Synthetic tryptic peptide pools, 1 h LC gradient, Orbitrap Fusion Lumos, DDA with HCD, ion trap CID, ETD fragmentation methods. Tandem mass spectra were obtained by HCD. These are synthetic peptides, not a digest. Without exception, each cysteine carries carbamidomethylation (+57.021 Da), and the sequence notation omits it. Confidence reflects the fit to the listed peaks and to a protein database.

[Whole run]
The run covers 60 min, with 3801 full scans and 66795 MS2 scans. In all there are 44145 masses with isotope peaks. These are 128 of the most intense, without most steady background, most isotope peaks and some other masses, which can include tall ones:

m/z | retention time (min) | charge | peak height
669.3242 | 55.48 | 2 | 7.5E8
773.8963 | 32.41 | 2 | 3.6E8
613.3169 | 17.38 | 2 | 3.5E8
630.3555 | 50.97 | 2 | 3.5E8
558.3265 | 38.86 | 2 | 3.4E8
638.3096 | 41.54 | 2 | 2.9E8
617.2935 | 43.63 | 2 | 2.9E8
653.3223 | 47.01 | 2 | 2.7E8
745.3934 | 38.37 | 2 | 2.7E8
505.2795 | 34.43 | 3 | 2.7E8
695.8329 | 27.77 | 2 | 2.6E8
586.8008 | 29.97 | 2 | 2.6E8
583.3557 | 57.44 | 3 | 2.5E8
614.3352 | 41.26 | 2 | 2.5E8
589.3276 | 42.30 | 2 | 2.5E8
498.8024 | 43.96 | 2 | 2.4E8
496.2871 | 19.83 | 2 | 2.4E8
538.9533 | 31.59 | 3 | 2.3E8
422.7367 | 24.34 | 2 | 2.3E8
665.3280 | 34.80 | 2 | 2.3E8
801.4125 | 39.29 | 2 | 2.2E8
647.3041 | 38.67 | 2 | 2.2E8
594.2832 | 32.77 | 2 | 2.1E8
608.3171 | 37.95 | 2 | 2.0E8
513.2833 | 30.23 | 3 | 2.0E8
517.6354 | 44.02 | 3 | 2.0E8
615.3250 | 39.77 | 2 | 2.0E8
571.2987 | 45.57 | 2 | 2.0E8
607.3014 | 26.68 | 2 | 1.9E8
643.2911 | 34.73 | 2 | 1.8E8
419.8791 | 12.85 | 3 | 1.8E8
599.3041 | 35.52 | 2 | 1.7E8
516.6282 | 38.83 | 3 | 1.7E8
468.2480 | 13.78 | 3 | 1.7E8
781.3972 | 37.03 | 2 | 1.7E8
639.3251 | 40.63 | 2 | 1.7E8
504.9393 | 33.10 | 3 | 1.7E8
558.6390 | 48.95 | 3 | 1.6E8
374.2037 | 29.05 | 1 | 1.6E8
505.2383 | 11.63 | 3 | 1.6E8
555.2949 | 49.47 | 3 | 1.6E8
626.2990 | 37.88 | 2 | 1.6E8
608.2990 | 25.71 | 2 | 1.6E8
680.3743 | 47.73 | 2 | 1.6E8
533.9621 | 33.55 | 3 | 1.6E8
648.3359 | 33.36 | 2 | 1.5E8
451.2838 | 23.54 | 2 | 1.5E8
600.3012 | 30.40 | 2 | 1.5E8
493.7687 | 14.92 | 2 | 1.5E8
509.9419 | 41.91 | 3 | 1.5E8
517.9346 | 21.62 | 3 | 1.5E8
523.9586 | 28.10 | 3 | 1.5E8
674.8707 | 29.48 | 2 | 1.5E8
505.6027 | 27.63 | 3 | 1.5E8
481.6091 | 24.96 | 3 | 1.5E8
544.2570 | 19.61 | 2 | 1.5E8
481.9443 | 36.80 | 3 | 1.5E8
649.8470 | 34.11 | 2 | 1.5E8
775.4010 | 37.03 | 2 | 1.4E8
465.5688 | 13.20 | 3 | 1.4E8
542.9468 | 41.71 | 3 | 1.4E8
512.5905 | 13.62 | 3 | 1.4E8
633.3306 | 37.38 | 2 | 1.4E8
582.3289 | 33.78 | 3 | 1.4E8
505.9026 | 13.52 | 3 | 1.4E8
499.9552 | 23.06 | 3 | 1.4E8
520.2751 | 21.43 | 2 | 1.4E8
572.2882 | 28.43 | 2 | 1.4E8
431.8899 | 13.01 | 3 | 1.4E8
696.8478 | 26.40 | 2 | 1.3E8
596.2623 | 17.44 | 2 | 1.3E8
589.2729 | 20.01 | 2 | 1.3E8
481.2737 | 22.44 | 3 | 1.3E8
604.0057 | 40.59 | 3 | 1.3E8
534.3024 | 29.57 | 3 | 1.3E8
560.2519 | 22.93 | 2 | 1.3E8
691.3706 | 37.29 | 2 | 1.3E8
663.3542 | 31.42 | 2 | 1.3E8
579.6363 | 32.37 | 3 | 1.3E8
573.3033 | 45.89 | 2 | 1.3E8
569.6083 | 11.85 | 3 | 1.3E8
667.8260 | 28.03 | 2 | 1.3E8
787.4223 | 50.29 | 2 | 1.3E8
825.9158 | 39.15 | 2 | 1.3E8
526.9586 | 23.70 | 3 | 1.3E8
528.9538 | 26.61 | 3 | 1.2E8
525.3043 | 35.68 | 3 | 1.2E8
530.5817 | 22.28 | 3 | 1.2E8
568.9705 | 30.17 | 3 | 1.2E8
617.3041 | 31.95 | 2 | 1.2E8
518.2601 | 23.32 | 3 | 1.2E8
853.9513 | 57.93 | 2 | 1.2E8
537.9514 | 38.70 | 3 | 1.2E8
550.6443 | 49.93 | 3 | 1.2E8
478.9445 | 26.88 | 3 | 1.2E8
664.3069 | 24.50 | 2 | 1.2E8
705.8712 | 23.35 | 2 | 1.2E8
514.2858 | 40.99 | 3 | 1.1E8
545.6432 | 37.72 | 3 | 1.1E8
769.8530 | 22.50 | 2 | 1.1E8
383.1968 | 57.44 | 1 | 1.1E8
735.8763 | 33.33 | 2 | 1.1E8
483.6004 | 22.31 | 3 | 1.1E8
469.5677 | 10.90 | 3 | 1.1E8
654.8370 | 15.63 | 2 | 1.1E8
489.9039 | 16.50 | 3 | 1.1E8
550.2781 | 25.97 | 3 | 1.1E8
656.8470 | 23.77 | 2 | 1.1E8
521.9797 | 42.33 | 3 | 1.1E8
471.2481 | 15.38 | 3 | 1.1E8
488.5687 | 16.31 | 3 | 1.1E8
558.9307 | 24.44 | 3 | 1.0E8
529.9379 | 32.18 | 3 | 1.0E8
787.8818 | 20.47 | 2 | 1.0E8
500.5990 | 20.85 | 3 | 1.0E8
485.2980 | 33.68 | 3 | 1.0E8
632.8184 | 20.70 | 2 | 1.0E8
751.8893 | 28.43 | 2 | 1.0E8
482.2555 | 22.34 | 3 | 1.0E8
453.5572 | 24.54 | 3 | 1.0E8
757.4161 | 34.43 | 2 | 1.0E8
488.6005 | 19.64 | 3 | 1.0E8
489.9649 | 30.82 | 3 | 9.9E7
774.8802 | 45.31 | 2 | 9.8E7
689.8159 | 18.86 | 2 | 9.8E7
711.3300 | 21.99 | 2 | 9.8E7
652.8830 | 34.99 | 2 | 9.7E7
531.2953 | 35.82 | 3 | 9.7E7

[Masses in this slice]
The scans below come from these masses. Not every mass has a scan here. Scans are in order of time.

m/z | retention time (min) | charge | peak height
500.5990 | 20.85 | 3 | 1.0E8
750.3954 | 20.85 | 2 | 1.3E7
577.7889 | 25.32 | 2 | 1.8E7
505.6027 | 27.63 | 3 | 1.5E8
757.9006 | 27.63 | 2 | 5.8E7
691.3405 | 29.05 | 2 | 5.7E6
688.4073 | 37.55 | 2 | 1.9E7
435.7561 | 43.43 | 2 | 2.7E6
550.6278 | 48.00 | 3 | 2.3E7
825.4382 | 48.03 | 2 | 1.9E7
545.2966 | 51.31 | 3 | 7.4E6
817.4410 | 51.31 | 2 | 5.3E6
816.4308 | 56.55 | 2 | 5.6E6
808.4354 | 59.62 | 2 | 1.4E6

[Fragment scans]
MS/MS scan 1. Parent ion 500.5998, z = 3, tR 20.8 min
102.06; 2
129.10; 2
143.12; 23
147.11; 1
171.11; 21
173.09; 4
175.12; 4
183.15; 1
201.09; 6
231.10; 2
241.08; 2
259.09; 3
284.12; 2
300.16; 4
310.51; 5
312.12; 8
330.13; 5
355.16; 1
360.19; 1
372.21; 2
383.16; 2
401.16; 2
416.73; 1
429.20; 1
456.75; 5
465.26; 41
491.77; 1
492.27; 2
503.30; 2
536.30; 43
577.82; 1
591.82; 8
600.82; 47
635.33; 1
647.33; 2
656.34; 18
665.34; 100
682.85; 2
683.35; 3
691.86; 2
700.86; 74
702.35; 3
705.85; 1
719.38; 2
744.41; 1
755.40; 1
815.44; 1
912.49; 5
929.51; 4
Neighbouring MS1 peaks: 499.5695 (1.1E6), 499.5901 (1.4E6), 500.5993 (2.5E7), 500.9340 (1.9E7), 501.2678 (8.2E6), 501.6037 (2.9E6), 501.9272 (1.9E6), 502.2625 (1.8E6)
Peptide matches: {"VAEEAAPLSETARR": "99%"}
Peaks accounted for: 175.12 -> y1; 503.30 -> y4; 719.38 -> y6; 360.19 -> y6^2; 416.73 -> y7^2; 929.51 -> y8; 465.26 -> y8^2; 536.30 -> y10^2; 600.82 -> y11^2; 665.34 -> y12^2; 700.86 -> y13^2; 171.11 -> b2; 300.16 -> b3; 429.20 -> b4; 702.35 -> y6-NH3; 815.44 -> y7-NH3; 912.49 -> y8-NH3; 456.75 -> y8-NH3^2; 492.27 -> y9-NH3^2; 591.82 -> y11-H2O^2; 656.34 -> y12-H2O^2; 691.86 -> y13-H2O^2; 143.12 -> a2; 173.09 -> internal-TA; 201.09 -> internal-AE; 231.10 -> internal-ET; 241.08 -> internal-EE-H2O; 259.09 -> internal-EE; 312.12 -> internal-AEE-H2O; 330.13 -> internal-AEE; 401.16 -> internal-AEEA; 102.06 -> imm(E)

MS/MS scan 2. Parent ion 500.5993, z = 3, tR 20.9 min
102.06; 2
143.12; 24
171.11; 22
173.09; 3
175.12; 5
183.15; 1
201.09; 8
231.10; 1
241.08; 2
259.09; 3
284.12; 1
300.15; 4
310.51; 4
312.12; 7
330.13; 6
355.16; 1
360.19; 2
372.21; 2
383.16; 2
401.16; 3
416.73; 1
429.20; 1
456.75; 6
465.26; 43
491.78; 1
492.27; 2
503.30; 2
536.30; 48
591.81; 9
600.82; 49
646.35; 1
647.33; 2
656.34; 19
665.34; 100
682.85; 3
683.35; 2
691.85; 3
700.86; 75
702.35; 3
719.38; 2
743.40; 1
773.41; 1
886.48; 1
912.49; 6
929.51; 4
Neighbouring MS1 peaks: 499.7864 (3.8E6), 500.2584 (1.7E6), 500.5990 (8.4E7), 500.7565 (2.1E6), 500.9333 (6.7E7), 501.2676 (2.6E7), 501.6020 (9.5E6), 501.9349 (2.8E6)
The same precursor as scan 1 and at about the same time. Recurring here: scan 1's y6^2, y7^2, y8, y8^2, y10^2, y11^2, y12^2 and y13^2.
Peptide matches: {"VAEEAAPLSETARR": "99%"}
Peaks accounted for: 175.12 -> y1; 503.30 -> y4; 719.38 -> y6; 360.19 -> y6^2; 416.73 -> y7^2; 929.51 -> y8; 465.26 -> y8^2; 536.30 -> y10^2; 600.82 -> y11^2; 665.34 -> y12^2; 700.86 -> y13^2; 171.11 -> b2; 300.15 -> b3; 429.20 -> b4; 702.35 -> y6-NH3; 912.49 -> y8-NH3; 456.75 -> y8-NH3^2; 491.78 -> y9-H2O^2; 492.27 -> y9-NH3^2; 591.81 -> y11-H2O^2; 656.34 -> y12-H2O^2; 691.85 -> y13-H2O^2; 143.12 -> a2; 173.09 -> internal-TA; 201.09 -> internal-AE; 231.10 -> internal-ET; 241.08 -> internal-EE-H2O; 259.09 -> internal-EE; 312.12 -> internal-AEE-H2O; 330.13 -> internal-AEE; 401.16 -> internal-AEEA; 102.06 -> imm(E)

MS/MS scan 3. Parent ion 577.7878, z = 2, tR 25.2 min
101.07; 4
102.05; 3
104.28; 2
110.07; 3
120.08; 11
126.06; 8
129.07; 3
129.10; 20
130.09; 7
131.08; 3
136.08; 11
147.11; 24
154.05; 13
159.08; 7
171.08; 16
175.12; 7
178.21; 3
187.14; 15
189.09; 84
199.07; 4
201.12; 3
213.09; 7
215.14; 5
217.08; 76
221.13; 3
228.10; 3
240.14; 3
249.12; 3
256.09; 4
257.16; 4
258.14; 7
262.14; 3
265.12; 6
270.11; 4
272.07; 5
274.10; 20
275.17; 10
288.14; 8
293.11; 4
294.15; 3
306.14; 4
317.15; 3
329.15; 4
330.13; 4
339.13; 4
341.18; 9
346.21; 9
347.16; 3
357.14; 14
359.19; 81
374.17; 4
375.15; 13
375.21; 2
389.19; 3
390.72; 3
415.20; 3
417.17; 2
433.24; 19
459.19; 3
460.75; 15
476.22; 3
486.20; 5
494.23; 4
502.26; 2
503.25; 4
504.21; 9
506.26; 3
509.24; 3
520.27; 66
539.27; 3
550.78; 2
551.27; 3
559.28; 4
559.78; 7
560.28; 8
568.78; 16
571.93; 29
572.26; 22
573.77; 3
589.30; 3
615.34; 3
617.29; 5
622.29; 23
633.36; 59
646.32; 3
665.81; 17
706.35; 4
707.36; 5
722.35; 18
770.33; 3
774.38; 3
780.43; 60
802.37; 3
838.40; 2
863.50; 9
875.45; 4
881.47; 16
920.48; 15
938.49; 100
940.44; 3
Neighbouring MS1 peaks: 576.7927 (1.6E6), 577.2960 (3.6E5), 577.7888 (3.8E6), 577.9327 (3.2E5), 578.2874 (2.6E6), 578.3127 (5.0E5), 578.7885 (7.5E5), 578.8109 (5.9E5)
Peptide matches: {"SEGTFLSSAQK": "99%"}
Peaks accounted for: 147.11 -> y1; 275.17 -> y2; 346.21 -> y3; 433.24 -> y4; 520.27 -> y5; 633.36 -> y6; 780.43 -> y7; 390.72 -> y7^2; 881.47 -> y8; 938.49 -> y9; 217.08 -> b2; 274.10 -> b3; 375.15 -> b4; 129.10 -> y1-H2O; 130.09 -> y1-NH3; 257.16 -> y2-H2O; 258.14 -> y2-NH3; 502.26 -> y5-H2O; 503.25 -> y5-NH3; 615.34 -> y6-H2O; 920.48 -> y9-H2O; 460.75 -> y9-H2O^2; 199.07 -> b2-H2O; 256.09 -> b3-H2O; 357.14 -> b4-H2O; 504.21 -> b5-H2O; 617.29 -> b6-H2O; 189.09 -> a2; 347.16 -> a4; 568.78 -> prec-H2O^2; 131.08 -> internal-GT-CO; 159.08 -> internal-GT; 201.12 -> internal-LS; 221.13 -> internal-TF-CO; 249.12 -> internal-TF; 288.14 -> internal-GTF-H2O; 306.14 -> internal-GTF; 359.19 -> internal-LSSA; 374.17 -> internal-SSAQ; 101.07 -> imm(Q); 102.05 -> imm(E); 120.08 -> imm(F)

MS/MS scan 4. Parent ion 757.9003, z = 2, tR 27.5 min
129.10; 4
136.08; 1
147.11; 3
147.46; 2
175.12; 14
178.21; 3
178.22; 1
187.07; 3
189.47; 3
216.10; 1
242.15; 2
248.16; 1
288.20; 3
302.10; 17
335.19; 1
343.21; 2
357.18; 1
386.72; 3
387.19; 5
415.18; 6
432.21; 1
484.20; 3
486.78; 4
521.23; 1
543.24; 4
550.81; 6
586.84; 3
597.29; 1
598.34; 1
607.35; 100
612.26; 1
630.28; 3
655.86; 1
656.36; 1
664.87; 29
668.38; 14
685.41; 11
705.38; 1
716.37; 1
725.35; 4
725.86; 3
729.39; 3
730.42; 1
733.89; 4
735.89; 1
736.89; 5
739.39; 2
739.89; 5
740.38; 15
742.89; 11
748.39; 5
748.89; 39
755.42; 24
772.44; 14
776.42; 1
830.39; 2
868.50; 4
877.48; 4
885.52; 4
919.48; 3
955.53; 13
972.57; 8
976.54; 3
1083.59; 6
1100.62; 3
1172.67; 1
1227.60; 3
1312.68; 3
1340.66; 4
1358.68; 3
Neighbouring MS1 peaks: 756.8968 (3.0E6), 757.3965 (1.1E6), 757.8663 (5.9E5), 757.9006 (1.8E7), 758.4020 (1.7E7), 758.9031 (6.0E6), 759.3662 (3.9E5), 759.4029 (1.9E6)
Peptide matches: {"GEDLQSISPGSRLR": "99%"}
Peaks accounted for: 175.12 -> y1; 288.20 -> y2; 685.41 -> y6; 772.44 -> y7; 386.72 -> y7^2; 885.52 -> y8; 972.57 -> y9; 486.78 -> y9^2; 1100.62 -> y10; 550.81 -> y10^2; 607.35 -> y11^2; 664.87 -> y12^2; 729.39 -> y13^2; 187.07 -> b2; 302.10 -> b3; 415.18 -> b4; 543.24 -> b5; 630.28 -> b6; 830.39 -> b8; 1227.60 -> b12; 1340.66 -> b13; 668.38 -> y6-NH3; 755.42 -> y7-NH3; 868.50 -> y8-NH3; 955.53 -> y9-NH3; 1083.59 -> y10-NH3; 598.34 -> y11-H2O^2; 655.86 -> y12-H2O^2; 656.36 -> y12-NH3^2; 612.26 -> b6-H2O; 725.35 -> b7-H2O; 387.19 -> a4; 1312.68 -> a13; 748.89 -> prec-H2O^2; 216.10 -> internal-QS; 242.15 -> internal-LQ; 357.18 -> internal-DLQ

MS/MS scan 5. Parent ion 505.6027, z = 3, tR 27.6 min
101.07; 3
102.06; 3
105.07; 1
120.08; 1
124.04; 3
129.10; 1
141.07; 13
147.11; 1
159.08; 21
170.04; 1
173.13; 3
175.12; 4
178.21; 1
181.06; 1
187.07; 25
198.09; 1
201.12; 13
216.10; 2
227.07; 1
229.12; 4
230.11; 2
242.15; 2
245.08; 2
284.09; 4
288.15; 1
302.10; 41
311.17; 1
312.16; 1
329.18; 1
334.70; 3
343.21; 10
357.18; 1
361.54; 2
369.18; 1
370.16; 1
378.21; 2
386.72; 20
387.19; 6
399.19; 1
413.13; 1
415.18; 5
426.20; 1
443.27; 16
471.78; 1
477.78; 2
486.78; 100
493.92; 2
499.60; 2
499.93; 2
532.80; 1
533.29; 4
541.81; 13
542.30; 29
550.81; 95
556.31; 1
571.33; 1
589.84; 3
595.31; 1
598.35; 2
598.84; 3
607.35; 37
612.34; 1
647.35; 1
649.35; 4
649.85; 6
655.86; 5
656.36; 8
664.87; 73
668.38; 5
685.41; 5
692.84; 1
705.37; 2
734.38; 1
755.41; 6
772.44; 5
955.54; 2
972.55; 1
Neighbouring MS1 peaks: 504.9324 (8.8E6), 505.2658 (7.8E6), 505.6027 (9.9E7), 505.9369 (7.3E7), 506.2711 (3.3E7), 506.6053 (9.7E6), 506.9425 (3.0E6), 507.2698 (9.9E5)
The same neutral mass as scan 4, in a different charge state and at about the same time. Recurring here: scan 4's y6, y7, y7^2, y9, y9^2, y10^2, y11^2 and y12^2.
Peptide matches: {"GEDLQSISPGSRLR": "99%"}
Peaks accounted for: 175.12 -> y1; 685.41 -> y6; 343.21 -> y6^2; 772.44 -> y7; 386.72 -> y7^2; 443.27 -> y8^2; 972.55 -> y9; 486.78 -> y9^2; 550.81 -> y10^2; 607.35 -> y11^2; 664.87 -> y12^2; 187.07 -> b2; 302.10 -> b3; 415.18 -> b4; 571.33 -> y5-NH3; 668.38 -> y6-NH3; 334.70 -> y6-NH3^2; 755.41 -> y7-NH3; 378.21 -> y7-NH3^2; 477.78 -> y9-H2O^2; 541.81 -> y10-H2O^2; 542.30 -> y10-NH3^2; 598.35 -> y11-H2O^2; 598.84 -> y11-NH3^2; 655.86 -> y12-H2O^2; 656.36 -> y12-NH3^2; 284.09 -> b3-H2O; 159.08 -> a2; 387.19 -> a4; 499.60 -> prec-H2O^3; 173.13 -> internal-SI-CO; 198.09 -> internal-QS-H2O; 201.12 -> internal-SI; 216.10 -> internal-QS; 227.07 -> internal-ED-H2O; 229.12 -> internal-DL; 242.15 -> internal-LQ; 245.08 -> internal-ED; 288.15 -> internal-SIS; 311.17 -> internal-LQS-H2O; 329.18 -> internal-LQS; 357.18 -> internal-DLQ; 101.07 -> imm(Q); 102.06 -> imm(E); 499.93 -> prec-H2O^3 13C

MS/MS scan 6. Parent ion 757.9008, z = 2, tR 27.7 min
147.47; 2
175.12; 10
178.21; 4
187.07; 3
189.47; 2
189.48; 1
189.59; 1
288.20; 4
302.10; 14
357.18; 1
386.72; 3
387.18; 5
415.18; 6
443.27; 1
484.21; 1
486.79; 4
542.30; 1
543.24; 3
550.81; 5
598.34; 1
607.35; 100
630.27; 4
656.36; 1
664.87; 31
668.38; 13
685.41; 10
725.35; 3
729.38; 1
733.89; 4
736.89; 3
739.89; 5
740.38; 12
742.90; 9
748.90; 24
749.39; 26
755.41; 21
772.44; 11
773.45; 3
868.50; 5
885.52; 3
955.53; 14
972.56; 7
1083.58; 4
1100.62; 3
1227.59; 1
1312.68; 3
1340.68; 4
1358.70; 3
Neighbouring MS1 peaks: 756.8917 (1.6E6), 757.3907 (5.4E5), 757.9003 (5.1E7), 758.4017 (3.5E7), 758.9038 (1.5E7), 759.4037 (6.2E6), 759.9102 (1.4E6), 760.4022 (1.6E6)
Same neutral mass as scan 5, at another charge and at about the same time. The peaks in common include scan 5's y7, y7^2, y8^2, y9, y9^2, y10^2, y11^2 and y12^2.
Peptide matches: {"GEDLQSISPGSRLR": "99%"}
Peaks accounted for: 175.12 -> y1; 288.20 -> y2; 685.41 -> y6; 772.44 -> y7; 386.72 -> y7^2; 885.52 -> y8; 443.27 -> y8^2; 972.56 -> y9; 486.79 -> y9^2; 1100.62 -> y10; 550.81 -> y10^2; 607.35 -> y11^2; 664.87 -> y12^2; 729.38 -> y13^2; 187.07 -> b2; 302.10 -> b3; 415.18 -> b4; 543.24 -> b5; 630.27 -> b6; 1227.59 -> b12; 1340.68 -> b13; 668.38 -> y6-NH3; 755.41 -> y7-NH3; 868.50 -> y8-NH3; 955.53 -> y9-NH3; 1083.58 -> y10-NH3; 542.30 -> y10-NH3^2; 598.34 -> y11-H2O^2; 656.36 -> y12-NH3^2; 725.35 -> b7-H2O; 387.18 -> a4; 1312.68 -> a13; 748.90 -> prec-H2O^2; 749.39 -> prec-NH3^2; 357.18 -> internal-DLQ; 773.45 -> y7 13C

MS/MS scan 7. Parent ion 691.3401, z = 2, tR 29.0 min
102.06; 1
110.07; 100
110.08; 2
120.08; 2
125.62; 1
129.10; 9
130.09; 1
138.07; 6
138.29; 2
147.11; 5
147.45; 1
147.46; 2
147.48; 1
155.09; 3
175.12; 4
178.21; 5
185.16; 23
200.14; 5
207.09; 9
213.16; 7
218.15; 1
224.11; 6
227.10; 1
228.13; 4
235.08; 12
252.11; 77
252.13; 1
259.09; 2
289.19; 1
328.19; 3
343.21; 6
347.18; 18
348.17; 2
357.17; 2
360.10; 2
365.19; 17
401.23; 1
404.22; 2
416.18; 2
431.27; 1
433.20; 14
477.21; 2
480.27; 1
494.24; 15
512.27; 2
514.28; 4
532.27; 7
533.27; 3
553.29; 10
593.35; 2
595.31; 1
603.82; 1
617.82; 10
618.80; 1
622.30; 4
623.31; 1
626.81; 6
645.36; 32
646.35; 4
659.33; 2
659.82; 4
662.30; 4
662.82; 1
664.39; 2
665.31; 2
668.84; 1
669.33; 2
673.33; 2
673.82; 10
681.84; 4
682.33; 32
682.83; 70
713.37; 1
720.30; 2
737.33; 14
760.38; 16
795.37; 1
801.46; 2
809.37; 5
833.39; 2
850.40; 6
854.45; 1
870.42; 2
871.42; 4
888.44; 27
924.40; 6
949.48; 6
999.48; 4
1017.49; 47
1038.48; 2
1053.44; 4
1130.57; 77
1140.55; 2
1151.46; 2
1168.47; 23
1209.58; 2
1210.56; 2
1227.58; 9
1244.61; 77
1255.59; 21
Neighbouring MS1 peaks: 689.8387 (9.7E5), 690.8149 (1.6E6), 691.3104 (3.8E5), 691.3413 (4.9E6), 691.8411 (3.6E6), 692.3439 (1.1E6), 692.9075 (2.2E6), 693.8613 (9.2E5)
Peptide matches: {"HNLEQDLVREE": "99%"}
Peaks accounted for: 433.20 -> y3; 532.27 -> y4; 645.36 -> y5; 760.38 -> y6; 888.44 -> y7; 1017.49 -> y8; 1130.57 -> y9; 1244.61 -> y10; 252.11 -> b2; 365.19 -> b3; 494.24 -> b4; 622.30 -> b5; 737.33 -> b6; 850.40 -> b7; 949.48 -> b8; 553.29 -> b9^2; 617.82 -> b10^2; 259.09 -> y2-H2O; 416.18 -> y3-NH3; 870.42 -> y7-H2O; 871.42 -> y7-NH3; 999.48 -> y8-H2O; 1227.58 -> y10-NH3; 235.08 -> b2-NH3; 347.18 -> b3-H2O; 348.17 -> b3-NH3; 477.21 -> b4-NH3; 720.30 -> b6-NH3; 833.39 -> b7-NH3; 224.11 -> a2; 682.33 -> prec-H2O^2; 682.83 -> prec-NH3^2; 185.16 -> internal-LV-CO; 200.14 -> internal-NL-CO; 213.16 -> internal-LV; 228.13 -> internal-NL; 328.19 -> internal-DLV; 357.17 -> internal-NLE; 102.06 -> imm(E); 110.07 -> imm(H); 623.31 -> b5 13C; 646.35 -> y5 13C

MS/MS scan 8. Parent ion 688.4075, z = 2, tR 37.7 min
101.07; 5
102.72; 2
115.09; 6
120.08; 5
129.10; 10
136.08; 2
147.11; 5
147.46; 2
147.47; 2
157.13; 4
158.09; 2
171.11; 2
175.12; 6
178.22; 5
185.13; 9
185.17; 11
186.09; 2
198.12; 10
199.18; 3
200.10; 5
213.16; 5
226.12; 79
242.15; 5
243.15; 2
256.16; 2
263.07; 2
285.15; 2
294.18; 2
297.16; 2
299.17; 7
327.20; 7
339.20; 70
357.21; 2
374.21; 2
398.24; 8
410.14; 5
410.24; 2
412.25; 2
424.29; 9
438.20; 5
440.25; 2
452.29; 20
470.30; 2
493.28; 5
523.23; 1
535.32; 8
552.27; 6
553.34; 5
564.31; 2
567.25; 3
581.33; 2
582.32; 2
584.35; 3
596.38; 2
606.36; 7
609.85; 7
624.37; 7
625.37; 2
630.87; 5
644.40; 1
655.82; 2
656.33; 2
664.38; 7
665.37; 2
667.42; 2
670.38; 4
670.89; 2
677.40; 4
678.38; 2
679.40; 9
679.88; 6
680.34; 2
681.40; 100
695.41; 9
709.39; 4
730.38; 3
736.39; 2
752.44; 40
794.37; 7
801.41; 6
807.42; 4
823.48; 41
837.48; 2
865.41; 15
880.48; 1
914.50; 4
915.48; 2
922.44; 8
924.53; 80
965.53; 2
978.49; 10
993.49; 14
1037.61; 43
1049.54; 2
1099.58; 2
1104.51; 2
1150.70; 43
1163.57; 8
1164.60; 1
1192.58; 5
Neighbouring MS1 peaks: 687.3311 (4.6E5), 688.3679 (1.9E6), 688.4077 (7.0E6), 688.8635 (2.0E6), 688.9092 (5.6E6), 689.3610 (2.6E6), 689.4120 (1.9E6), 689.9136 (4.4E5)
Peptide matches: {"PQLLTAAPPLQAR": "99%"}
Peaks accounted for: 175.12 -> y1; 584.35 -> y5; 681.40 -> y6; 752.44 -> y7; 823.48 -> y8; 924.53 -> y9; 1037.61 -> y10; 1150.70 -> y11; 226.12 -> b2; 339.20 -> b3; 452.29 -> b4; 553.34 -> b5; 624.37 -> b6; 695.41 -> b7; 158.09 -> y1-NH3; 664.38 -> y6-NH3; 630.87 -> y12-H2O^2; 535.32 -> b5-H2O; 606.36 -> b6-H2O; 677.40 -> b7-H2O; 678.38 -> b7-NH3; 198.12 -> a2; 424.29 -> a4; 596.38 -> a6; 667.42 -> a7; 679.40 -> prec-H2O^2; 200.10 -> internal-QA; 242.15 -> internal-QL; 357.21 -> internal-LTAA; 410.24 -> internal-PLQA; 101.07 -> imm(Q); 625.37 -> b6 13C

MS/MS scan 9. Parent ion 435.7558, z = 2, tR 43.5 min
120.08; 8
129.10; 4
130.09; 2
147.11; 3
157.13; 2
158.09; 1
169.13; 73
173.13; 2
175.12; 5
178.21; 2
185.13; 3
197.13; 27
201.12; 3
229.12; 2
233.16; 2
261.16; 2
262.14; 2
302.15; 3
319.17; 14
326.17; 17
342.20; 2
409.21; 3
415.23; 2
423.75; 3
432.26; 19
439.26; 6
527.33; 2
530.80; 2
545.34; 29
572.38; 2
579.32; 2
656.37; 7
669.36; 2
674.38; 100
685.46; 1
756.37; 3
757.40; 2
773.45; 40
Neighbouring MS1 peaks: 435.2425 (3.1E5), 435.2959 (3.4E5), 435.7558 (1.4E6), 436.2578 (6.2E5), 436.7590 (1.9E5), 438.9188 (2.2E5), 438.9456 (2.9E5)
Peptide matches: {"PVELLGSR": "99%"}
Peaks accounted for: 175.12 -> y1; 319.17 -> y3; 432.26 -> y4; 545.34 -> y5; 674.38 -> y6; 773.45 -> y7; 197.13 -> b2; 326.17 -> b3; 439.26 -> b4; 158.09 -> y1-NH3; 302.15 -> y3-NH3; 415.23 -> y4-NH3; 527.33 -> y5-H2O; 656.37 -> y6-H2O; 169.13 -> a2; 201.12 -> internal-VE-CO; 229.12 -> internal-VE; 342.20 -> internal-VEL

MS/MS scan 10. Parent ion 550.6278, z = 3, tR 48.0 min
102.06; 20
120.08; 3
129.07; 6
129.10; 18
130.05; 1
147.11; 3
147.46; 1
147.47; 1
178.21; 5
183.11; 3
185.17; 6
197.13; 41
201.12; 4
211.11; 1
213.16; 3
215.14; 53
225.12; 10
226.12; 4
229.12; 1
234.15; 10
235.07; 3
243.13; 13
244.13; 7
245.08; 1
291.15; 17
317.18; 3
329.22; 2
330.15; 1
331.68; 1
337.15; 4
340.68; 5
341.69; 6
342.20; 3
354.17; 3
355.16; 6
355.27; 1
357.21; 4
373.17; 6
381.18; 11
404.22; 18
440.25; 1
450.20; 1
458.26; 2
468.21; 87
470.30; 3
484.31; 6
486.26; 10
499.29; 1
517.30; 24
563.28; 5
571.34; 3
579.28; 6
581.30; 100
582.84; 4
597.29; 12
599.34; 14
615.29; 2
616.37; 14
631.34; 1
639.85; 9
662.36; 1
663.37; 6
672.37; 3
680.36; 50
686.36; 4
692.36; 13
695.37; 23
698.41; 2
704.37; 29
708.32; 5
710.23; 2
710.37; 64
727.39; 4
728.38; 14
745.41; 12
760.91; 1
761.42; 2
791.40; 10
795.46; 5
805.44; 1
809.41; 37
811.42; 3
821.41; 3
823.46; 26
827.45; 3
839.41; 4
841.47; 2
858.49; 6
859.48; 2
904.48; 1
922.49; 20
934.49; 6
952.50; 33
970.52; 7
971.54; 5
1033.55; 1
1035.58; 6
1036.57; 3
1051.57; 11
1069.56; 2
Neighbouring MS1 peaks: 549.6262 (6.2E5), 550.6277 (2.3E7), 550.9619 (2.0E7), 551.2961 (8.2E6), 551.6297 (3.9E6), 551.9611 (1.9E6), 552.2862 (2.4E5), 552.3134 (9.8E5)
Peptide matches: {"EIEDKILEVLSM[Oxidation]SK": "99%"}
Peaks accounted for: 147.11 -> y1; 234.15 -> y2; 381.18 -> y3; 468.21 -> y4; 581.30 -> y5; 291.15 -> y5^2; 680.36 -> y6; 340.68 -> y6^2; 809.41 -> y7; 922.49 -> y8; 1035.58 -> y9; 639.85 -> y11^2; 704.37 -> y12^2; 760.91 -> y13^2; 243.13 -> b2; 615.29 -> b5; 728.38 -> b6; 841.47 -> b7; 129.10 -> y1-H2O; 317.18 -> y3-CH4SO; 404.22 -> y4-CH4SO; 450.20 -> y4-H2O; 517.30 -> y5-CH4SO; 563.28 -> y5-H2O; 616.37 -> y6-CH4SO; 331.68 -> y6-H2O^2; 745.41 -> y7-CH4SO; 791.40 -> y7-H2O; 858.49 -> y8-CH4SO; 904.48 -> y8-H2O; 631.34 -> y11-NH3^2; 672.37 -> y12-CH4SO^2; 695.37 -> y12-H2O^2; 225.12 -> b2-H2O; 354.17 -> b3-H2O; 597.29 -> b5-H2O; 710.37 -> b6-H2O; 823.46 -> b7-H2O; 952.50 -> b8-H2O; 1051.57 -> b9-H2O; 102.06 -> a1; 215.14 -> a2; 183.11 -> internal-LS-H2O; 185.17 -> internal-VL-CO; 201.12 -> internal-LS; 211.11 -> internal-EV-H2O; 213.16 -> internal-VL; 229.12 -> internal-EV; 235.07 -> internal-SM[Oxidation]; 244.13 -> internal-DK; 245.08 -> internal-ED; 342.20 -> internal-LEV; 355.16 -> internal-EDK-H2O; 355.27 -> internal-KIL; 357.21 -> internal-DKI; 373.17 -> internal-EDK; 470.30 -> internal-DKIL; 484.31 -> internal-KILE; 486.26 -> internal-IEDK; 761.42 -> y13^2 13C; 859.48 -> y8-CH4SO 13C; 1036.57 -> y9 13C

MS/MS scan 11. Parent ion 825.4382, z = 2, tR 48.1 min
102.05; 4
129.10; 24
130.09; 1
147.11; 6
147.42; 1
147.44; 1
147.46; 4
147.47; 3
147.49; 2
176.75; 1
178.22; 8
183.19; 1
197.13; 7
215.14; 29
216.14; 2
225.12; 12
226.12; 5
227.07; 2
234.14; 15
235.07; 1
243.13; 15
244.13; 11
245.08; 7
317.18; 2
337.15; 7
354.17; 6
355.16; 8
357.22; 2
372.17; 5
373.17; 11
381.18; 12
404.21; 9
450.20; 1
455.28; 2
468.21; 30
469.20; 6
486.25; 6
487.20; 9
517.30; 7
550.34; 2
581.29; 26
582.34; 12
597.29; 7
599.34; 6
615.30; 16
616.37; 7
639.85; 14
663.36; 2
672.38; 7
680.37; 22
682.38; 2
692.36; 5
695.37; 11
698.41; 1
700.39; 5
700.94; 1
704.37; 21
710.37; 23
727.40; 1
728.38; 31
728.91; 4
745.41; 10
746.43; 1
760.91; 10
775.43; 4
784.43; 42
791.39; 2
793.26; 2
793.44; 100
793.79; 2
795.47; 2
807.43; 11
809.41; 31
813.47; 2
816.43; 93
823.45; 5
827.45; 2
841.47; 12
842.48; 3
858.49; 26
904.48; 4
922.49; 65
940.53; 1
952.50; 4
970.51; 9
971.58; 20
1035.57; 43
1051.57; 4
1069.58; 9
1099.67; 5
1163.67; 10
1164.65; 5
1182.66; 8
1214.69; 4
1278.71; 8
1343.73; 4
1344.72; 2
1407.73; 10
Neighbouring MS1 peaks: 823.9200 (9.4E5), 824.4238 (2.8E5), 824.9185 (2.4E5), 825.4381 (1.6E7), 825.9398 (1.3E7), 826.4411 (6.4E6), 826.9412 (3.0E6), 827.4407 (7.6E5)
Same neutral mass as scan 10, in a different charge state and at about the same time. Recurring here: that scan's y5, y6, y7, y8, y9, y11^2, y12^2 and y13^2.
Peptide matches: {"EIEDKILEVLSM[Oxidation]SK": "99%"}
Peaks accounted for: 147.11 -> y1; 234.14 -> y2; 381.18 -> y3; 468.21 -> y4; 581.29 -> y5; 680.37 -> y6; 809.41 -> y7; 922.49 -> y8; 1035.57 -> y9; 1163.67 -> y10; 582.34 -> y10^2; 1278.71 -> y11; 639.85 -> y11^2; 1407.73 -> y12; 704.37 -> y12^2; 760.91 -> y13^2; 243.13 -> b2; 372.17 -> b3; 487.20 -> b4; 615.30 -> b5; 728.38 -> b6; 841.47 -> b7; 970.51 -> b8; 1069.58 -> b9; 1182.66 -> b10; 129.10 -> y1-H2O; 130.09 -> y1-NH3; 216.14 -> y2-H2O; 317.18 -> y3-CH4SO; 404.21 -> y4-CH4SO; 450.20 -> y4-H2O; 517.30 -> y5-CH4SO; 616.37 -> y6-CH4SO; 745.41 -> y7-CH4SO; 791.39 -> y7-H2O; 858.49 -> y8-CH4SO; 904.48 -> y8-H2O; 971.58 -> y9-CH4SO; 1099.67 -> y10-CH4SO; 550.34 -> y10-CH4SO^2; 1214.69 -> y11-CH4SO; 1343.73 -> y12-CH4SO; 672.38 -> y12-CH4SO^2; 695.37 -> y12-H2O^2; 728.91 -> y13-CH4SO^2; 225.12 -> b2-H2O; 354.17 -> b3-H2O; 597.29 -> b5-H2O; 710.37 -> b6-H2O; 823.45 -> b7-H2O; 952.50 -> b8-H2O; 1051.57 -> b9-H2O; 1164.65 -> b10-H2O; 102.05 -> a1; 215.14 -> a2; 700.39 -> a6; 813.47 -> a7; 793.44 -> prec-CH4SO^2; 816.43 -> prec-H2O^2; 227.07 -> internal-ED-H2O; 235.07 -> internal-SM[Oxidation]; 244.13 -> internal-DK; 245.08 -> internal-ED; 355.16 -> internal-EDK-H2O; 357.22 -> internal-DKI; 373.17 -> internal-EDK; 455.28 -> internal-ILEV; 486.25 -> internal-IEDK; 746.43 -> y7-CH4SO 13C; 842.48 -> b7 13C; 1344.72 -> y12-CH4SO 13C

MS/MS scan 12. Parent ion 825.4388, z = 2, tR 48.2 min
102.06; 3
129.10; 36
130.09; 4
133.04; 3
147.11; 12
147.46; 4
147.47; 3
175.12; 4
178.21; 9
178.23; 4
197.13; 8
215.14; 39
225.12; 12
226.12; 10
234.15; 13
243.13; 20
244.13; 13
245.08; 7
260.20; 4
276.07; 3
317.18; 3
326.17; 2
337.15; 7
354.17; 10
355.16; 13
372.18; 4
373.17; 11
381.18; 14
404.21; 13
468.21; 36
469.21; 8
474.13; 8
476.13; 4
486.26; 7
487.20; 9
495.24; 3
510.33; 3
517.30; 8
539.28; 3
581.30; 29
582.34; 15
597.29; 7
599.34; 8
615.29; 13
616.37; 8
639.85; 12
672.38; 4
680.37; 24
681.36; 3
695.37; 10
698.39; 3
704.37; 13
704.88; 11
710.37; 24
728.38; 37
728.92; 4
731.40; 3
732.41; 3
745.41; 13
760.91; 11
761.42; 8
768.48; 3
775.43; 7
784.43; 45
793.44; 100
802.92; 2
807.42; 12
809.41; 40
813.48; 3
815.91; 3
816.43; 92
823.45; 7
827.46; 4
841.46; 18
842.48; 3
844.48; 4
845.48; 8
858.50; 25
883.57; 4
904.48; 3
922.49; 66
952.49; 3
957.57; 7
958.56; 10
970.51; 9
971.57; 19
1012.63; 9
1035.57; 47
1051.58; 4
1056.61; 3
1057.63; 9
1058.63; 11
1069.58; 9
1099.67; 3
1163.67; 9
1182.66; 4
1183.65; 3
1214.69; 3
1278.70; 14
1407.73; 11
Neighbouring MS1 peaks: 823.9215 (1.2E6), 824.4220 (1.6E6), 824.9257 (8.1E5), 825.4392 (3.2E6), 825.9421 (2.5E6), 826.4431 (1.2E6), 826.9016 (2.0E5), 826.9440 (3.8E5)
The same precursor as scan 11 and at about the same time. Recurring here: scan 11's y9, y10, y10^2, y11, y11^2, y12, y12^2 and y13^2.
Peptide matches: {"EIEDKILEVLSM[Oxidation]SK": "99%"}
Peaks accounted for: 147.11 -> y1; 234.15 -> y2; 381.18 -> y3; 468.21 -> y4; 581.30 -> y5; 680.37 -> y6; 809.41 -> y7; 922.49 -> y8; 1035.57 -> y9; 1163.67 -> y10; 582.34 -> y10^2; 1278.70 -> y11; 639.85 -> y11^2; 1407.73 -> y12; 704.37 -> y12^2; 760.91 -> y13^2; 243.13 -> b2; 372.18 -> b3; 487.20 -> b4; 615.29 -> b5; 728.38 -> b6; 841.46 -> b7; 970.51 -> b8; 1069.58 -> b9; 1182.66 -> b10; 129.10 -> y1-H2O; 130.09 -> y1-NH3; 317.18 -> y3-CH4SO; 404.21 -> y4-CH4SO; 517.30 -> y5-CH4SO; 616.37 -> y6-CH4SO; 745.41 -> y7-CH4SO; 858.50 -> y8-CH4SO; 904.48 -> y8-H2O; 971.57 -> y9-CH4SO; 1099.67 -> y10-CH4SO; 1214.69 -> y11-CH4SO; 672.38 -> y12-CH4SO^2; 695.37 -> y12-H2O^2; 728.92 -> y13-CH4SO^2; 225.12 -> b2-H2O; 354.17 -> b3-H2O; 597.29 -> b5-H2O; 710.37 -> b6-H2O; 823.45 -> b7-H2O; 952.49 -> b8-H2O; 102.06 -> a1; 215.14 -> a2; 813.48 -> a7; 793.44 -> prec-CH4SO^2; 816.43 -> prec-H2O^2; 244.13 -> internal-DK; 245.08 -> internal-ED; 355.16 -> internal-EDK-H2O; 373.17 -> internal-EDK; 486.26 -> internal-IEDK; 469.21 -> y4 13C; 681.36 -> y6 13C; 704.88 -> y12^2 13C; 761.42 -> y13^2 13C; 842.48 -> b7 13C; 1183.65 -> b10 13C

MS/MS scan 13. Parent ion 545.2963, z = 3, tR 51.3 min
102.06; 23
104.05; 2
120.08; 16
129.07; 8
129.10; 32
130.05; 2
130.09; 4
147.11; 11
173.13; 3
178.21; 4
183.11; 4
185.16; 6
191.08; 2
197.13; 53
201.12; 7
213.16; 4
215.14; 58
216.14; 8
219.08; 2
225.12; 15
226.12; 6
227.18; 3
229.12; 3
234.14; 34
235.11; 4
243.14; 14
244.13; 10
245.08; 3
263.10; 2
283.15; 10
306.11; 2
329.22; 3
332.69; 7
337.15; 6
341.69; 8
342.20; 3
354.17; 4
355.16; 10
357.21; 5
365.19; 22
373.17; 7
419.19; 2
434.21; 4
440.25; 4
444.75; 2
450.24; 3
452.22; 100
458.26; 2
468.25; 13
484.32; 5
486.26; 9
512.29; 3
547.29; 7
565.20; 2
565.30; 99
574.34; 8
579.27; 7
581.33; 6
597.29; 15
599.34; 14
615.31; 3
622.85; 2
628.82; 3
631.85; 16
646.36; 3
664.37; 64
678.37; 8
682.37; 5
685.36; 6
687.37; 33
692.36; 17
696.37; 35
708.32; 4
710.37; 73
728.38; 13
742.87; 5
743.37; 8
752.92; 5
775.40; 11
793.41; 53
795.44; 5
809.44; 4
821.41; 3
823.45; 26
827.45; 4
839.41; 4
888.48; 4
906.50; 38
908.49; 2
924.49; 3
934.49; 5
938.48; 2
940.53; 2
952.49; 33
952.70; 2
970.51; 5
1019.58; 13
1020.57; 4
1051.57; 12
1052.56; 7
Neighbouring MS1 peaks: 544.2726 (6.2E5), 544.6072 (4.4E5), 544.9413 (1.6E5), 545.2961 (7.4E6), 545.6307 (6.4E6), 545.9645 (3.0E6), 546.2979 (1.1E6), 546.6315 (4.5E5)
Compared with scan 10, the neutral mass is about 15.99 Da lighter. Recurring here: scan 10's b2, b6, y1 and y2. Shifted by that mass, divided by the ion's charge: that scan's y3 to 365.19, y4 to 452.22, y5 to 565.30, y5^2 to 283.15, y6 to 664.37.
Peptide matches: {"EIEDKILEVLSMSK": "99%"}
Peaks accounted for: 147.11 -> y1; 234.14 -> y2; 365.19 -> y3; 452.22 -> y4; 565.30 -> y5; 283.15 -> y5^2; 664.37 -> y6; 332.69 -> y6^2; 793.41 -> y7; 906.50 -> y8; 1019.58 -> y9; 574.34 -> y10^2; 631.85 -> y11^2; 696.37 -> y12^2; 752.92 -> y13^2; 243.14 -> b2; 728.38 -> b6; 970.51 -> b8; 129.10 -> y1-H2O; 130.09 -> y1-NH3; 216.14 -> y2-H2O; 434.21 -> y4-H2O; 547.29 -> y5-H2O; 646.36 -> y6-H2O; 775.40 -> y7-H2O; 888.48 -> y8-H2O; 444.75 -> y8-H2O^2; 622.85 -> y11-H2O^2; 687.37 -> y12-H2O^2; 225.12 -> b2-H2O; 354.17 -> b3-H2O; 597.29 -> b5-H2O; 710.37 -> b6-H2O; 823.45 -> b7-H2O; 952.49 -> b8-H2O; 1051.57 -> b9-H2O; 1052.56 -> b9-NH3; 692.36 -> b12-NH3^2; 102.06 -> a1; 215.14 -> a2; 173.13 -> internal-LS-CO; 183.11 -> internal-LS-H2O; 185.16 -> internal-VL-CO; 191.08 -> internal-SM-CO; 201.12 -> internal-LS; 213.16 -> internal-VL; 219.08 -> internal-SM; 227.18 -> internal-IL; 229.12 -> internal-EV; 244.13 -> internal-DK; 245.08 -> internal-ED; 306.11 -> internal-SMS; 342.20 -> internal-LEV; 355.16 -> internal-EDK-H2O; 357.21 -> internal-DKI; 373.17 -> internal-EDK; 419.19 -> internal-LSMS; 484.32 -> internal-KILE; 486.26 -> internal-IEDK; 104.05 -> imm(M); 1020.57 -> y9 13C

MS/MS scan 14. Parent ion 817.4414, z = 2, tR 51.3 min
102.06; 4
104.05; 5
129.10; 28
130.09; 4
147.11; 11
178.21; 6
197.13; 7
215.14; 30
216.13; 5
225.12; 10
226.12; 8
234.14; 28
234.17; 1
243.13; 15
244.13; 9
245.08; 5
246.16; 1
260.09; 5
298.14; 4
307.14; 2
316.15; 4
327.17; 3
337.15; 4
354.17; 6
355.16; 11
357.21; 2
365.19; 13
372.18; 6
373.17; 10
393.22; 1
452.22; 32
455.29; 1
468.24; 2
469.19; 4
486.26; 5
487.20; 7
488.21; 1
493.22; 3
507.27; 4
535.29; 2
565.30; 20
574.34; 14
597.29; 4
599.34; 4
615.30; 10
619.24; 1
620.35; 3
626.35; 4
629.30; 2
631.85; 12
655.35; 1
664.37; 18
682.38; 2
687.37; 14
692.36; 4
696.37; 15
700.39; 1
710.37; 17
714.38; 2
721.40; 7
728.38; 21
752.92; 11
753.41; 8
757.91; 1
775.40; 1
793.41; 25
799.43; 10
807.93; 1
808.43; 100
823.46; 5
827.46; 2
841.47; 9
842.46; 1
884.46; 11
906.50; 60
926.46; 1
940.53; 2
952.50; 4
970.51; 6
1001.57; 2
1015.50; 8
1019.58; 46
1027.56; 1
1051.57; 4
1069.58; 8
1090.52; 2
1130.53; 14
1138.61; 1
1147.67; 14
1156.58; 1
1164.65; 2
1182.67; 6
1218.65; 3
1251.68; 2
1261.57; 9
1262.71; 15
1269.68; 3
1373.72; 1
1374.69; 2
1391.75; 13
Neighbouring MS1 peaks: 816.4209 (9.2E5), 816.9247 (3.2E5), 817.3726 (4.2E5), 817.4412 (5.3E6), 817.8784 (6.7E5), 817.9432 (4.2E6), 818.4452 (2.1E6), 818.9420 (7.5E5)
The same neutral mass as scan 13, at another charge and at about the same time. Shared peaks include that scan's y6, y7, y8, y9, y10^2, y11^2, y12^2 and y13^2.
Peptide matches: {"EIEDKILEVLSMSK": "99%"}
Peaks accounted for: 147.11 -> y1; 234.14 -> y2; 365.19 -> y3; 452.22 -> y4; 565.30 -> y5; 664.37 -> y6; 793.41 -> y7; 906.50 -> y8; 1019.58 -> y9; 1147.67 -> y10; 574.34 -> y10^2; 1262.71 -> y11; 631.85 -> y11^2; 1391.75 -> y12; 696.37 -> y12^2; 752.92 -> y13^2; 243.13 -> b2; 372.18 -> b3; 487.20 -> b4; 615.30 -> b5; 728.38 -> b6; 841.47 -> b7; 970.51 -> b8; 1069.58 -> b9; 535.29 -> b9^2; 1182.67 -> b10; 1269.68 -> b11; 129.10 -> y1-H2O; 130.09 -> y1-NH3; 216.13 -> y2-H2O; 775.40 -> y7-H2O; 1001.57 -> y9-H2O; 1373.72 -> y12-H2O; 687.37 -> y12-H2O^2; 225.12 -> b2-H2O; 354.17 -> b3-H2O; 469.19 -> b4-H2O; 597.29 -> b5-H2O; 710.37 -> b6-H2O; 823.46 -> b7-H2O; 952.50 -> b8-H2O; 1051.57 -> b9-H2O; 1164.65 -> b10-H2O; 1251.68 -> b11-H2O; 626.35 -> b11-H2O^2; 692.36 -> b12-NH3^2; 102.06 -> a1; 215.14 -> a2; 700.39 -> a6; 808.43 -> prec-H2O^2; 244.13 -> internal-DK; 245.08 -> internal-ED; 357.21 -> internal-DKI; 455.29 -> internal-ILEV; 486.26 -> internal-IEDK; 104.05 -> imm(M); 488.21 -> b4 13C; 753.41 -> y13^2 13C; 842.46 -> b7 13C
Likely co-fragmented peptide: GDSLMDMYTLNFAR [z=2] - 246.16 -> y2; 260.09 -> b3; 373.17 -> b4; 393.22 -> y3; 507.27 -> y4; 619.24 -> b6; 620.35 -> y5; 721.40 -> y6; 884.46 -> y7; 1015.50 -> y8; 1130.53 -> y9; 1261.57 -> y10

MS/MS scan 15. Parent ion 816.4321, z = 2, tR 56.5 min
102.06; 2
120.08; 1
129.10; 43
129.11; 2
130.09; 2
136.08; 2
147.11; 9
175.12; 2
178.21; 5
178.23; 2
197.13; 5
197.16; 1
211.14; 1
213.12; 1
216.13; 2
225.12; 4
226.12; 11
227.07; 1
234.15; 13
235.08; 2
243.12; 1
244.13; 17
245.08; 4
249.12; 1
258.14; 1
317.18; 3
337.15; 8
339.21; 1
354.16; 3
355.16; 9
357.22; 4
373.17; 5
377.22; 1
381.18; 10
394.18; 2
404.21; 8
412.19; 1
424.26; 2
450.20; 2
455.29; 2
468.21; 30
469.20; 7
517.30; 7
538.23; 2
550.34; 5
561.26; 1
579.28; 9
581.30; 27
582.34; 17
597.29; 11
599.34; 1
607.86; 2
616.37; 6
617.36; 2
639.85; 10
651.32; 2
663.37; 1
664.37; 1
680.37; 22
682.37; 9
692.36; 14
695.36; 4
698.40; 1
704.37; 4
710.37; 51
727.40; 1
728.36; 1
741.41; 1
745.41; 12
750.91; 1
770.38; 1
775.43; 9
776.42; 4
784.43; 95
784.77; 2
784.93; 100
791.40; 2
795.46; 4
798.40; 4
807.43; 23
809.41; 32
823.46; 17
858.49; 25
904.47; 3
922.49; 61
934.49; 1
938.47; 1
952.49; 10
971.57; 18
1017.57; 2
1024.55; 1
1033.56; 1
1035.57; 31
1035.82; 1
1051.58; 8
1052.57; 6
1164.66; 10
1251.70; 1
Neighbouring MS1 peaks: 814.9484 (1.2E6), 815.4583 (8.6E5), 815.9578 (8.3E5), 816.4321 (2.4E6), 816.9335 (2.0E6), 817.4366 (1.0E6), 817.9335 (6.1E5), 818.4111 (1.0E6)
Relative to scan 10, the neutral mass is about 18.01 Da lighter. Recurring here: scan 10's y4, y5, y6, y7, y8, y9, y11^2 and y12^2. Shifted by that mass: scan 10's b2 to 225.12, b5 to 597.29, b6 to 710.37, b7 to 823.46.
Peptide matches: {"E[Dehydrated]IEDKILEVLSM[Oxidation]SK": "50%", "EIE[Dehydrated]DKILEVLSM[Oxidation]SK": "35%"}
Fragments explained for the leading candidate: 147.11 -> y1; 234.15 -> y2; 381.18 -> y3; 468.21 -> y4; 581.30 -> y5; 680.37 -> y6; 809.41 -> y7; 922.49 -> y8; 1035.57 -> y9; 582.34 -> y10^2; 639.85 -> y11^2; 704.37 -> y12^2; 225.12 -> b2; 354.16 -> b3; 597.29 -> b5; 710.37 -> b6; 823.46 -> b7; 952.49 -> b8; 1051.58 -> b9; 1164.66 -> b10; 129.10 -> y1-H2O; 130.09 -> y1-NH3; 216.13 -> y2-H2O; 317.18 -> y3-CH4SO; 404.21 -> y4-CH4SO; 450.20 -> y4-H2O; 517.30 -> y5-CH4SO; 616.37 -> y6-CH4SO; 745.41 -> y7-CH4SO; 791.40 -> y7-H2O; 858.49 -> y8-CH4SO; 904.47 -> y8-H2O; 971.57 -> y9-CH4SO; 1017.57 -> y9-H2O; 550.34 -> y10-CH4SO^2; 607.86 -> y11-CH4SO^2; 695.36 -> y12-H2O^2; 579.28 -> b5-H2O; 692.36 -> b6-H2O; 934.49 -> b8-H2O; 1033.56 -> b9-H2O; 197.13 -> a2; 682.37 -> a6; 795.46 -> a7; 784.43 -> prec-CH4SO^2; 807.43 -> prec-H2O^2; 227.07 -> internal-ED-H2O; 235.08 -> internal-SM[Oxidation]; 244.13 -> internal-DK; 245.08 -> internal-ED; 355.16 -> internal-EDK-H2O; 357.22 -> internal-DKI; 373.17 -> internal-EDK; 455.29 -> internal-ILEV; 102.06 -> imm(E); 784.93 -> prec-CH4SO^2 13C; 1052.57 -> b9 13C

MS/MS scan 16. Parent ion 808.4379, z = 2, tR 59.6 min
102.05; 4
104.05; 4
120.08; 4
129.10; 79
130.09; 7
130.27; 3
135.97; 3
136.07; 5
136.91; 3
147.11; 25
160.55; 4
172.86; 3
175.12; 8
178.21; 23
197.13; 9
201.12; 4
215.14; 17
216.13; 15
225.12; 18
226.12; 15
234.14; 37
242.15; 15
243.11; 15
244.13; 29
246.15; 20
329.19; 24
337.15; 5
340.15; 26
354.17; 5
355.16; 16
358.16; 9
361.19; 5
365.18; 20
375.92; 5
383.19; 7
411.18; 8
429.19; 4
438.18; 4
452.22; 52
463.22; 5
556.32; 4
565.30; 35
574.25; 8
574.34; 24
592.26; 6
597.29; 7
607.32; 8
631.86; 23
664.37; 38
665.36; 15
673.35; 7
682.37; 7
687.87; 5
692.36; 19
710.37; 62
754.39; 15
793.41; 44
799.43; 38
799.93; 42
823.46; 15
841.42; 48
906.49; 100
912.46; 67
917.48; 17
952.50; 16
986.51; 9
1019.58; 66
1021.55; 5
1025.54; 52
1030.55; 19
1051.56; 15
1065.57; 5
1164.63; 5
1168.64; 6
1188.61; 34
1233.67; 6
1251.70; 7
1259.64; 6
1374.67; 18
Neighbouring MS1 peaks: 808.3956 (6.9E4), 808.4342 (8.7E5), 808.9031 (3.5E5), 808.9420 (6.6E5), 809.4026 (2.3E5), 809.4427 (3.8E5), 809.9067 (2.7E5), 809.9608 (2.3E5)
Against scan 13, the neutral mass is about 18.01 Da lighter. Shared peaks include scan 13's y4, y5, y6, y7, y8, y9, y10^2 and y11^2. Moved by the same mass: that scan's b2 to 225.12, b6 to 710.37, b8 to 952.50.
Peptide matches: {"E[Dehydrated]IEDKILEVLSMSK": "50%", "EIE[Dehydrated]DKILEVLSMSK": "35%"}
Fragments explained for the leading candidate: 147.11 -> y1; 234.14 -> y2; 365.18 -> y3; 452.22 -> y4; 565.30 -> y5; 664.37 -> y6; 793.41 -> y7; 906.49 -> y8; 1019.58 -> y9; 574.34 -> y10^2; 631.86 -> y11^2; 225.12 -> b2; 354.17 -> b3; 597.29 -> b5; 710.37 -> b6; 823.46 -> b7; 952.50 -> b8; 1051.56 -> b9; 1164.63 -> b10; 1251.70 -> b11; 129.10 -> y1-H2O; 130.09 -> y1-NH3; 216.13 -> y2-H2O; 687.87 -> y12-NH3^2; 692.36 -> b6-H2O; 1233.67 -> b11-H2O; 197.13 -> a2; 682.37 -> a6; 799.43 -> prec-H2O^2; 799.93 -> prec-NH3^2; 201.12 -> internal-LS; 244.13 -> internal-DK; 340.15 -> internal-IED-H2O; 358.16 -> internal-IED; 102.05 -> imm(E); 104.05 -> imm(M)

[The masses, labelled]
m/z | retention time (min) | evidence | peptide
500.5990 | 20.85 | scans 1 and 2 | VAEEAAPLSETARR
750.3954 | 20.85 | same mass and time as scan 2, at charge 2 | VAEEAAPLSETARR
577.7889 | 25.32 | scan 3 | SEGTFLSSAQK
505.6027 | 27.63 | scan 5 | GEDLQSISPGSRLR
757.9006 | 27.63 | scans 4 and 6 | GEDLQSISPGSRLR
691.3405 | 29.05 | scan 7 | HNLEQDLVREE
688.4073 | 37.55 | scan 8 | PQLLTAAPPLQAR
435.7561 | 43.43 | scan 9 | PVELLGSR
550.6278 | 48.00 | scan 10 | EIEDKILEVLSM[Oxidation]SK
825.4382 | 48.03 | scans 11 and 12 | EIEDKILEVLSM[Oxidation]SK
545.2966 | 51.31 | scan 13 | EIEDKILEVLSMSK
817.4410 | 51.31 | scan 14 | EIEDKILEVLSMSK
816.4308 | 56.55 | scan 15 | E[Dehydrated]IEDKILEVLSM[Oxidation]SK (site uncertain)
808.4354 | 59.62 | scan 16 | E[Dehydrated]IEDKILEVLSMSK (site uncertain)